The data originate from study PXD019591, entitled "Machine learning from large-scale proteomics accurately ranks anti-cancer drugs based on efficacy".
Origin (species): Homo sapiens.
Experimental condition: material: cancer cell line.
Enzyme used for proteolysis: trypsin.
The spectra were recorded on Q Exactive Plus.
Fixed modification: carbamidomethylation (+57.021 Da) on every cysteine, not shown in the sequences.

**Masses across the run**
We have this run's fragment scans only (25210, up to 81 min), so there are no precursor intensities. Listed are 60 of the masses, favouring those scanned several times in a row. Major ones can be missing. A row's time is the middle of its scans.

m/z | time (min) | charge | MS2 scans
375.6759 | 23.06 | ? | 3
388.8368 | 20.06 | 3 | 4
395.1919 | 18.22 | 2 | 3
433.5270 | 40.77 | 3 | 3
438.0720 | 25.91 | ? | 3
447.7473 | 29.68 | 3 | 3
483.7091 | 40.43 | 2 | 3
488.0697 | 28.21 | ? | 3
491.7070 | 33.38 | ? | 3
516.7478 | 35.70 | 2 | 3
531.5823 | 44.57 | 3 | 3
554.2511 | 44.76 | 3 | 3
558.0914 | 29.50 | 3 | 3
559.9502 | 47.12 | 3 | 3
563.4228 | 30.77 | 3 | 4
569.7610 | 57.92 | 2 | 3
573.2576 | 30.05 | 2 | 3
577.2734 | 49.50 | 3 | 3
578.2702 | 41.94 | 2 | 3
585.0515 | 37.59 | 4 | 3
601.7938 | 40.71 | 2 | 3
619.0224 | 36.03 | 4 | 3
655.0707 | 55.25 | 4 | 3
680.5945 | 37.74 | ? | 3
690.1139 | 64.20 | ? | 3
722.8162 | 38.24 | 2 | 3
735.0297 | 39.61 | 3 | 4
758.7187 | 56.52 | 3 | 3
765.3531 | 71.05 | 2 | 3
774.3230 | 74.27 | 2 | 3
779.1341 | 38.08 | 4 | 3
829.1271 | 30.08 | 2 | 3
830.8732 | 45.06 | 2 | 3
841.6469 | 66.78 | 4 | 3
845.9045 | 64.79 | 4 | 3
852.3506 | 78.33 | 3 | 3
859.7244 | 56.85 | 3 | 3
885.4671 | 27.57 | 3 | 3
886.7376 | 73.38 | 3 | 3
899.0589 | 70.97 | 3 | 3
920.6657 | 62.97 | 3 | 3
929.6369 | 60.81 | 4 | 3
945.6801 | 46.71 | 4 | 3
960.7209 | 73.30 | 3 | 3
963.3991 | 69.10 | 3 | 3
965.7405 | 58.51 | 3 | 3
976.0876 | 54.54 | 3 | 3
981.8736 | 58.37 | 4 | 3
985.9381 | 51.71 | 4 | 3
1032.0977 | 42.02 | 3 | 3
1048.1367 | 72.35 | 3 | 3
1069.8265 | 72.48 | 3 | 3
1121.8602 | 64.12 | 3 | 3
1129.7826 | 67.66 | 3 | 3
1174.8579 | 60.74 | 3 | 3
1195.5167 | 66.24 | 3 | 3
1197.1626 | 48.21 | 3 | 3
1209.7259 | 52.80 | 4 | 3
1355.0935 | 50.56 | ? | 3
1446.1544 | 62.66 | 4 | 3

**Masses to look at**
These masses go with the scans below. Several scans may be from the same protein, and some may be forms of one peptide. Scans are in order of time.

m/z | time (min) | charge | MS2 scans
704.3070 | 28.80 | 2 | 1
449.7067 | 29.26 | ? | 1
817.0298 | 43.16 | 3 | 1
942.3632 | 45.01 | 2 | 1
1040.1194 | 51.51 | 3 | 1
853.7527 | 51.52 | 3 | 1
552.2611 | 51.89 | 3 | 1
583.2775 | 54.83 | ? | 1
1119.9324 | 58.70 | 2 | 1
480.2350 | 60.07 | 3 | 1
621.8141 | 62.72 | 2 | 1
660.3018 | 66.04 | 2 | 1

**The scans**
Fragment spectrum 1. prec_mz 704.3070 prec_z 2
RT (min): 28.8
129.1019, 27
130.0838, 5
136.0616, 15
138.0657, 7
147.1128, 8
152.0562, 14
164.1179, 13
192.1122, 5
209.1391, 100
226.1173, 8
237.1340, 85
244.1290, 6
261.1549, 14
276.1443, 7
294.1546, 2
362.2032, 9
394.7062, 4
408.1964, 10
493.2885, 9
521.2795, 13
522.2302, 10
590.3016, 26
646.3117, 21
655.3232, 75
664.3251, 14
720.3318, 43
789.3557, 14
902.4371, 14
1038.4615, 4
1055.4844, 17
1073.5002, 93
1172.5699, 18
Fragment matches: 147.1128 y1 +K, 261.1549 y2 +N, 362.2032 y3 +T, 522.2302 y4 +C, 720.3318 y6 +PT, 237.1340 b2 +HV, 294.1546 b3 +G, 408.1964 b4 +N, 521.2795 b5 +I, 129.1019 y1-H2O, 130.0838 y1-NH3, 244.1290 y2-NH3, 789.3557 y7-H3PO4, 902.4371 y8-H3PO4, 1073.5002 y10-H3PO4, 1172.5699 y11-H3PO4, 276.1443 b3-H2O, 590.3016 b6-H3PO4, 394.7062 b8-H3PO4 2+, 209.1391 a2, 493.2885 a5, 655.3232 prec-H3PO4 2+
Leading candidate: HVGNIS[+79.9663]PTCTNK
Reliability: 0.99

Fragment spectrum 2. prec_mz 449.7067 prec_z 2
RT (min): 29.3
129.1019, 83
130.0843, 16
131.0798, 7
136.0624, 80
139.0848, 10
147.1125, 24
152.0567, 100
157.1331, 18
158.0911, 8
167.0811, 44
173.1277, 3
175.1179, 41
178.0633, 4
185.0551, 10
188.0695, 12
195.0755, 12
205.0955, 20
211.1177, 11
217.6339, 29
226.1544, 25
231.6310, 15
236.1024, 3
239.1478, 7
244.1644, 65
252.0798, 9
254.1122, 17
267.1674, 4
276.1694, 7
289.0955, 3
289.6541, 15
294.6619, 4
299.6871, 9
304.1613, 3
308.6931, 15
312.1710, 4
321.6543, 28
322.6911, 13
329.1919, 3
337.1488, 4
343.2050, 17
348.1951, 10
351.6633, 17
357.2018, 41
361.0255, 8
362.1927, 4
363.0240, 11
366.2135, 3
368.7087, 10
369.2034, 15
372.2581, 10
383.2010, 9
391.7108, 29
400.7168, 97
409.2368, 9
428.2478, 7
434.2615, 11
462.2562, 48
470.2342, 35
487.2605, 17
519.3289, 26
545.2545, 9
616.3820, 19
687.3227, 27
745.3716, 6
Fragment matches: 147.1125 y1 +K, 244.1644 y2 +P, 372.2581 y3 +K, 519.3289 y4 +F, 616.3820 y5 +P, 308.6931 y5 2+, 129.1019 y1-H2O, 130.0843 y1-NH3, 226.1544 y2-H2O, 343.2050 y6-H3PO4 2+, 185.0551 b2-H3PO4, 400.7168 prec-H3PO4 2+
Leading candidate: DS[+79.9663]PFKPK
Reliability: 0.99

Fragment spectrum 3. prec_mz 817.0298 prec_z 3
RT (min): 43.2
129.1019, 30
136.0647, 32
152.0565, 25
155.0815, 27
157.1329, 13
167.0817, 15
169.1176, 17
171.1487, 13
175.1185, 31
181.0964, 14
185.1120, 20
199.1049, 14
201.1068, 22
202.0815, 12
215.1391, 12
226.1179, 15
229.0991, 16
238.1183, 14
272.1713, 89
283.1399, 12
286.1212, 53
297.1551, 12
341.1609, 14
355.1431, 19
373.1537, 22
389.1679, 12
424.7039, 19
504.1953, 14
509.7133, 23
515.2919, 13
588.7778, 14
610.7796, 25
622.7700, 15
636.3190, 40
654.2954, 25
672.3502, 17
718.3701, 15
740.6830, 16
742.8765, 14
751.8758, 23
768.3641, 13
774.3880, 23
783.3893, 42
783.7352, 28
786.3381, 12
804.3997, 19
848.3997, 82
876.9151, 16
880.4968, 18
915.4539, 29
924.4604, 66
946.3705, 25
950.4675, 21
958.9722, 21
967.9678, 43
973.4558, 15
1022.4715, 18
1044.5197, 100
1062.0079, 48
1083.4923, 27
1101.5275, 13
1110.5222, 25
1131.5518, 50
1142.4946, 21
Fragment matches: 175.1185 y1 +R, 272.1713 y2 +P, 946.3705 y8, 1142.4946 y10 +PV, 973.4558 y18 2+, 229.0991 b2 +MP, 286.1212 b3 +G, 504.1953 b5 +MS, 1083.4923 b11, 610.7796 b12 2+ +H, 654.2954 b13 2+ +S, 636.3190 y6-H3PO4, 848.3997 y8-H3PO4, 424.7039 y8-H3PO4 2+, 1044.5197 y10-H3PO4, 1131.5518 y11-H3PO4, 783.3893 y15-H3PO4 2+, 924.4604 y18-H3PO4 2+, 967.9678 y19-H3PO4 2+, 1062.0079 y21-H3PO4 2+, 1110.5222 y22-H3PO4 2+, 201.1068 a2, 155.0815 PG internal, 283.1399 PAN internal, 373.1537 PGMS internal
Leading candidate: MPGMSPANPSLHSPVPDASHS[+79.9663]PR
Reliability: 0.75
Alternative assignments: MPGMSPANPSLHSPVPDAS[+79.9663]HSPR (0.25)
Too few site-determining ions to place the modification firmly.

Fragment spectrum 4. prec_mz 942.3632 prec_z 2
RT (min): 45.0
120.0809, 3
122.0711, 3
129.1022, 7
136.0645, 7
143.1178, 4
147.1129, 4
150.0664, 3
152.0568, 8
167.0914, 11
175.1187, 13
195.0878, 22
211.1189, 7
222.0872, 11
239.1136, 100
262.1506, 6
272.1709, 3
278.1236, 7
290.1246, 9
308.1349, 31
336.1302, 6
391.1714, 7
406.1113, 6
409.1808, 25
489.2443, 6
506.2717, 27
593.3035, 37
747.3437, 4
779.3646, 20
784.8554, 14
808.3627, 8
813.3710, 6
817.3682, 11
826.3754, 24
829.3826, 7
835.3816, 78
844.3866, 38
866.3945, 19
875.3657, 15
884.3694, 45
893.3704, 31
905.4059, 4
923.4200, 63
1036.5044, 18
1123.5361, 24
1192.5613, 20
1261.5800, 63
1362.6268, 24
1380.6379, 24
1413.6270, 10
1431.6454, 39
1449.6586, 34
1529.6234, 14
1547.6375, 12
Fragment matches: 175.1187 y1 +R, 262.1506 y2 +S, 506.2717 y4 +PF, 593.3035 y5 +S, 779.3646 y7 +GE, 866.3945 y8 +S, 923.4200 y9 +G, 1036.5044 y10 +L, 1123.5361 y11 +S, 239.1136 b2 +TH, 406.1113 b3 +S[+79.9663], 489.2443 y4-NH3, 905.4059 y9-H2O, 1192.5613 y12-H3PO4, 1380.6379 y14-H3PO4, 1547.6375 y15-H3PO4, 308.1349 b3-H3PO4, 409.1808 b4-H3PO4, 211.1189 a2, 893.3704 prec-H3PO4 2+, 120.0809 Imm-F
Leading candidate: THS[+79.9663]TSS[+79.9663]SLGSGESPFSR
Reliability: 0.85
Alternative assignments: THS[+79.9663]TS[+79.9663]SSLGSGESPFSR (0.10)
Too few site-determining ions to place the modification firmly.

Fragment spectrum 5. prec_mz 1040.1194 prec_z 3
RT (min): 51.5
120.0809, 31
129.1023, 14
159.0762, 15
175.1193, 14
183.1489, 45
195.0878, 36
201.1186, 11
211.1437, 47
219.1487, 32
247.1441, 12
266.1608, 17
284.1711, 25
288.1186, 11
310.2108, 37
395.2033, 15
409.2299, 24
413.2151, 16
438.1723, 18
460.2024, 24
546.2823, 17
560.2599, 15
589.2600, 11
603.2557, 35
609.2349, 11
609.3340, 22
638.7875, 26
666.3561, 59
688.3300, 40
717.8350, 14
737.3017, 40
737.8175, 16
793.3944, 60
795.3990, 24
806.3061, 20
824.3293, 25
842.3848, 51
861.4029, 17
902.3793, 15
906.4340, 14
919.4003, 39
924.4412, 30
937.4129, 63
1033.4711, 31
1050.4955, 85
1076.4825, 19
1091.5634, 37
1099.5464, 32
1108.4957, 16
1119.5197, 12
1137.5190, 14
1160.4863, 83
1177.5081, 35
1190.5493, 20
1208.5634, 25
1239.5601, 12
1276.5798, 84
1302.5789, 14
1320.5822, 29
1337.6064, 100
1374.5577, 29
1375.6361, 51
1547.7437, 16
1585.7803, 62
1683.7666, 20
Fragment matches: 284.1711 y2 +HK, 413.2151 y3 +E, 609.3340 y5 +PV, 666.3561 y6 +G, 795.3990 y7 +E, 924.4412 y8 +E, 195.0878 b2 +GH, 438.1723 b4 +NE, 609.2349 b6 +GN, 737.3017 b7 +Q, 824.3293 b8 +S, 937.4129 b9 +L, 1050.4955 b10 +I, 1137.5190 b11 +S, 1208.5634 b12 +A, 1337.6064 b13 +E, 717.8350 b14 2+ +P, 1547.7437 b15 +I, 129.1023 y1-H2O, 266.1608 y2-H2O, 395.2033 y3-H2O, 906.4340 y8-H2O, 1108.4957 y10-H3PO4, 1374.5577 y12-H3PO4, 1683.7666 y15-H3PO4, 842.3848 y15-H3PO4 2+, 919.4003 b9-H2O, 460.2024 b9-H2O 2+, 1033.4711 b10-NH3, 1119.5197 b11-H2O, 560.2599 b11-H2O 2+, 1190.5493 b12-H2O, 1320.5822 b13-NH3, 159.0762 SA internal, 183.1489 PI-CO internal, 211.1437 PI internal, 288.1186 SAE internal, 310.2108 PIV internal
Leading candidate: GHNEGNQSLISAEPIVVS[+79.9663]S[+79.9663]DEEGPVEHK
Reliability: 0.99

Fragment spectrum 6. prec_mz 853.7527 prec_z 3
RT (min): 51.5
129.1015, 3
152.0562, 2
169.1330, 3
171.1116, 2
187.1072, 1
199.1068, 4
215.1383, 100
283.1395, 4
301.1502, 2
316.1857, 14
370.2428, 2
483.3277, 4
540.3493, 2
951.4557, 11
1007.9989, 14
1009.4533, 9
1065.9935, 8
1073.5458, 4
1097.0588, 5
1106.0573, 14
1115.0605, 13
Fragment matches: 215.1383 y2 +PV, 316.1857 y3 +T, 370.2428 b3 +KLQ, 483.3277 b4 +L, 540.3493 b5 +G, 1009.4533 b19 2+, 1065.9935 b20 2+ +L, 1073.5458 b21-H3PO4 2+, 171.1116 LG internal, 199.1068 TP internal, 283.1395 QTA-H2O internal, 301.1502 QTA internal
Leading candidate: KLQLGTSQEGQGQTAS[+79.9663]HGELLTPV
Reliability: 0.35
Alternative assignments: KLQLGTS[+79.9663]QEGQGQTASHGELLTPV (0.25); KLQLGT[+79.9663]SQEGQGQTASHGELLTPV (0.15); KLQLGTSQEGQGQT[+79.9663]ASHGELLTPV (0.15)
Too few site-determining ions to place the modification firmly.

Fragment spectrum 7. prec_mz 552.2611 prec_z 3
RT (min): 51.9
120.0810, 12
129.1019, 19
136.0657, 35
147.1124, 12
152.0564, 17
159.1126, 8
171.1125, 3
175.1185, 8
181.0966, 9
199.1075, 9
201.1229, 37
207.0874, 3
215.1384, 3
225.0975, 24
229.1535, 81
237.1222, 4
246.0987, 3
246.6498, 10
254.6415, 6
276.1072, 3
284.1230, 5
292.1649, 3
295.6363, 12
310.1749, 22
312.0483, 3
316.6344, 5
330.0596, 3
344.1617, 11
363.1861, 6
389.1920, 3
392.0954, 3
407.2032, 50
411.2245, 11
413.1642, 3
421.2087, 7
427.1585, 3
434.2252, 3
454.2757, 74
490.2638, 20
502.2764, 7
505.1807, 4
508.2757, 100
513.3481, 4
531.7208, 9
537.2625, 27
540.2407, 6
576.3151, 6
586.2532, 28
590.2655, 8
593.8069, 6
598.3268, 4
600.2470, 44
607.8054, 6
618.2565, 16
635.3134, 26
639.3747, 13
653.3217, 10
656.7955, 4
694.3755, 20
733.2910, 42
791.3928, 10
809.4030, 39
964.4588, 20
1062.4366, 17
Fragment matches: 147.1124 y1 +K, 310.1749 y2 +Y, 411.2245 y3 +T, 508.2757 y4 +P, 254.6415 y4 2+, 694.3755 y6 +SV, 809.4030 y7 +D, 225.0975 b2 +HS, 392.0954 b3 +S[+79.9663], 505.1807 b4 +L, 733.2910 b6 +ID, 129.1019 y1-H2O, 292.1649 y2-H2O, 490.2638 y4-H2O, 791.3928 y7-H2O, 207.0874 b2-H2O, 407.2032 b4-H3PO4, 600.2470 b5-H2O, 635.3134 b6-H3PO4, 171.1125 PT-CO internal, 181.0966 PT-H2O internal, 199.1075 PT internal
Leading candidate: HSS[+79.9663]LIDIDSVPTYK
Reliability: 0.95
Alternative assignments: HS[+79.9663]SLIDIDSVPTYK (0.05)
Too few site-determining ions to place the modification firmly.

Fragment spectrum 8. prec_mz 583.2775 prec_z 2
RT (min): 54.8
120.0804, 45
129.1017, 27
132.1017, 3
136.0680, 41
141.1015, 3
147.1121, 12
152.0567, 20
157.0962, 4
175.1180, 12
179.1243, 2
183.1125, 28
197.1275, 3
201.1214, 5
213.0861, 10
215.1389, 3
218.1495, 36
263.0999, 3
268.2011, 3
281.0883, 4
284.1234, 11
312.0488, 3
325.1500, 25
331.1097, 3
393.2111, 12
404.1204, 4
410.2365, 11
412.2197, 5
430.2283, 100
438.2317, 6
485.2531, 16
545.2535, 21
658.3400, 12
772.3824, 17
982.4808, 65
Fragment matches: 147.1121 y1 +K, 218.1495 y2 +A, 430.2283 y4 +PD, 545.2535 y5 +D, 658.3400 y6 +I, 772.3824 y7 +N, 281.0883 b2 +LS[+79.9663], 129.1017 y1-H2O, 201.1214 y2-NH3, 412.2197 y4-H2O, 183.1125 b2-H3PO4, 410.2365 b4-H3PO4, 213.0861 DP internal, 284.1234 PDA internal
Leading candidate: LS[+79.9663]LNIDPDAK
Reliability: 0.99

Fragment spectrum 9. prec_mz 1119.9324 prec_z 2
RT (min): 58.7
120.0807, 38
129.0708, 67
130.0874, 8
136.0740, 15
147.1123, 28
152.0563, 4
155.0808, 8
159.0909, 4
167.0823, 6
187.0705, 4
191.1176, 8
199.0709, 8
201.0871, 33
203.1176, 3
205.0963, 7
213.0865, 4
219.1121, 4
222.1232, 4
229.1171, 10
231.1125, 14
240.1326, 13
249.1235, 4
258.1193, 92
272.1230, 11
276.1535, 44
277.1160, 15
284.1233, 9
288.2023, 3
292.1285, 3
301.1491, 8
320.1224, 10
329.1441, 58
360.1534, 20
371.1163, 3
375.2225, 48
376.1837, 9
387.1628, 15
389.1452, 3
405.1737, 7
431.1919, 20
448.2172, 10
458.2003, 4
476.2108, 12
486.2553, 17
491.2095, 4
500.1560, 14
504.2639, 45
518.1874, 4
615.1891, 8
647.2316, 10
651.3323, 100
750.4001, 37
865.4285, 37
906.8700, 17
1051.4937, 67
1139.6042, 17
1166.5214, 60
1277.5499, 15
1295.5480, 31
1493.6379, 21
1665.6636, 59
Fragment matches: 147.1123 y1 +K, 276.1535 y2 +E, 375.2225 y3 +V, 504.2639 y4 +E, 651.3323 y5 +F, 750.4001 y6 +V, 865.4285 y7 +D, 1051.4937 y9 +GE, 1166.5214 y10 +D, 1295.5480 y11 +E, 329.1441 b4, 476.2108 b5 +F, 130.0874 y1-NH3, 486.2553 y4-H2O, 1277.5499 y11-H2O, 1665.6636 y15-H3PO4, 906.8700 y16-H3PO4 2+, 458.2003 b5-H2O, 301.1491 a4, 448.2172 a5, 187.0705 GE internal, 191.1176 AF-CO internal, 201.0871 AE internal, 205.0963 FG internal, 219.1121 AF internal, 229.1171 EV internal, 249.1235 FE-CO internal, 272.1230 AEA internal, 277.1160 FE internal, 320.1224 FGD internal, 376.1837 VFE internal, 405.1737 EAFG internal, 491.2095 EDVF internal, 120.0807 Imm-F
Leading candidate: GAEAFGDS[+79.9663]EEDGEDVFEVEK
Reliability: 0.99

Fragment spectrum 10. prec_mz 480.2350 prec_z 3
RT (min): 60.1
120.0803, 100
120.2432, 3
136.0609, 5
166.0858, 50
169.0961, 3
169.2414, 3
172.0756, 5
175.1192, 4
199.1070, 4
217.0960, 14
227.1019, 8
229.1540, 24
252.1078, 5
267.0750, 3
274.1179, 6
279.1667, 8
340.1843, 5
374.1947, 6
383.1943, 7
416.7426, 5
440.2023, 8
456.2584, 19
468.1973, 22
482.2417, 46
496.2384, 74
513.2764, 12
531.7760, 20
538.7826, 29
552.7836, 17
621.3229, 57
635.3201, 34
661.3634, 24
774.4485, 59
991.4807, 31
Fragment matches: 166.0858 y1 +F, 279.1667 y2 +L, 661.3634 y5 +RPE, 774.4485 y6 +L, 456.2584 y7 2+ +H, 513.2764 y9 2+ +GG, 267.0750 b2 +VS[+79.9663], 621.3229 y11-H3PO4 2+, 169.0961 b2-H3PO4, 531.7760 b10-H3PO4 2+, 199.1070 PE-CO internal, 227.1019 PE internal, 252.1078 GGH internal, 340.1843 PEL internal, 120.0803 Imm-F
Leading candidate: VS[+79.9663]FGGHLRPELF
Reliability: 0.99

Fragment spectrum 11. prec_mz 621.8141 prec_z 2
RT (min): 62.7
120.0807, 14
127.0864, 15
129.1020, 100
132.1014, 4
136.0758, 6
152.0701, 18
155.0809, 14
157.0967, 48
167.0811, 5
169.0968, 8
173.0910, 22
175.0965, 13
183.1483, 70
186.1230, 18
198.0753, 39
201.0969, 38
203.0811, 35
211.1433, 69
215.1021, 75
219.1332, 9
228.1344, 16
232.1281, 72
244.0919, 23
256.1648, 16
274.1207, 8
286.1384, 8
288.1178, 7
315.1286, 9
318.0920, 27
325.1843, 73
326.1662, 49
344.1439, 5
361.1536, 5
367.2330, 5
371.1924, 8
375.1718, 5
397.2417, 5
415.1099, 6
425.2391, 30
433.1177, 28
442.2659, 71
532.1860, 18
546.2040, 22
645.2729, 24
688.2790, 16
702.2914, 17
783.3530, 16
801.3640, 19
Fragment matches: 232.1281 y2 +NV, 442.2659 y4 +PL, 157.0967 b2 +GV, 256.1648 b3 +V, 371.1924 b4 +D, 688.2790 b7 +SDD, 801.3640 b8 +L, 215.1021 y2-NH3, 425.2391 y4-NH3, 783.3530 b8-H2O, 129.1020 a2, 318.0920 DSD internal, 325.1843 PLN internal, 344.1439 DDL internal, 433.1177 DSDD internal
Leading candidate: GVVDSDDLPLNV
Reliability: 0.99

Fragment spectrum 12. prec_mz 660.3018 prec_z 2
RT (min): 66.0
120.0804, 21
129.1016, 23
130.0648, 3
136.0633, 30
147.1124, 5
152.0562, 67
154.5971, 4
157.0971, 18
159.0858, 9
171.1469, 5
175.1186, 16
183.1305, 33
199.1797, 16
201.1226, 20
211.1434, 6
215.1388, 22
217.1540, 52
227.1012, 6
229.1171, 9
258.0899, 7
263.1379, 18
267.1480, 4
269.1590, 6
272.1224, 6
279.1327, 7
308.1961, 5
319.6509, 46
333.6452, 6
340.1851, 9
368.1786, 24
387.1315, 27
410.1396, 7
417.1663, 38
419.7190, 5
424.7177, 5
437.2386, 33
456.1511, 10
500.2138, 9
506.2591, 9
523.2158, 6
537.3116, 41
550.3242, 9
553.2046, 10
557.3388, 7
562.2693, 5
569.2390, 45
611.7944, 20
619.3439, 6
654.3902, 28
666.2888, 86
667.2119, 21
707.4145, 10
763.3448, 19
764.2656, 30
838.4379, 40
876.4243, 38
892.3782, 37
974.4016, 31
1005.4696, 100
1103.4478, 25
Fragment matches: 217.1540 y2 +VV, 211.1434 b2 +IP, 500.2138 b4 +CE, 667.2119 b5 +S[+79.9663], 764.2656 b6 +P, 974.4016 b8 +PL, 1103.4478 b9 +E, 569.2390 b5-H3PO4, 666.2888 b6-H3PO4, 763.3448 b7-H3PO4, 876.4243 b8-H3PO4, 1005.4696 b9-H3PO4, 308.1961 PPL internal, 340.1851 PLE internal, 387.1315 PCE internal, 437.2386 PPLE internal
Leading candidate: IPCES[+79.9663]PPLEVV
Reliability: 0.98

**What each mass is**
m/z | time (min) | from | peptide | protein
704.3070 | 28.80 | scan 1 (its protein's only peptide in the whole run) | HVGNIS[+79.9663]PTCTNK | RBM4 (rests on one peptide)
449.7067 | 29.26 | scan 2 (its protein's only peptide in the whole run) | DS[+79.9663]PFKPK | RBBP5 (rests on one peptide)
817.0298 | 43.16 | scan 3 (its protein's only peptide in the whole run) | MPGMSPANPSLHSPVPDASHS[+79.9663]PR (site uncertain) | MED14 (rests on one peptide)
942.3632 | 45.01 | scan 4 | THS[+79.9663]TSS[+79.9663]SLGSGESPFSR (site uncertain) | NDRG3
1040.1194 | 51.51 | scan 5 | GHNEGNQSLISAEPIVVS[+79.9663]S[+79.9663]DEEGPVEHK | SENP7
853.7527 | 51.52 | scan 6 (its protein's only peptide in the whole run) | KLQLGTSQEGQGQTAS[+79.9663]HGELLTPV (site uncertain) | CAMK1 (rests on one peptide)
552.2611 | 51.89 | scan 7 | HSS[+79.9663]LIDIDSVPTYK (site uncertain) | RASGRP2
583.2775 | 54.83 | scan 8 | LS[+79.9663]LNIDPDAK | HSP90B1
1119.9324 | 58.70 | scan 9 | GAEAFGDS[+79.9663]EEDGEDVFEVEK | MPHOSPH8
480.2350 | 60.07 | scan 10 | VS[+79.9663]FGGHLRPELF | MKI67
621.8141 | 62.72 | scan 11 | GVVDSDDLPLNV | HSP90B1
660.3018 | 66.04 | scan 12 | IPCES[+79.9663]PPLEVV | MKI67

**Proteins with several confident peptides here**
- Scans 8 and 11: 2 peptides of Endoplasmin (HSP90B1, P14625). These scans cover residues 435-446 and 745-754 of its 803 residues.
- Scans 10 and 12: 2 peptides of Proliferation marker protein Ki-67 (MKI67, P46013). These scans cover residues 506-517 and 2704-2714 of its 3256 residues.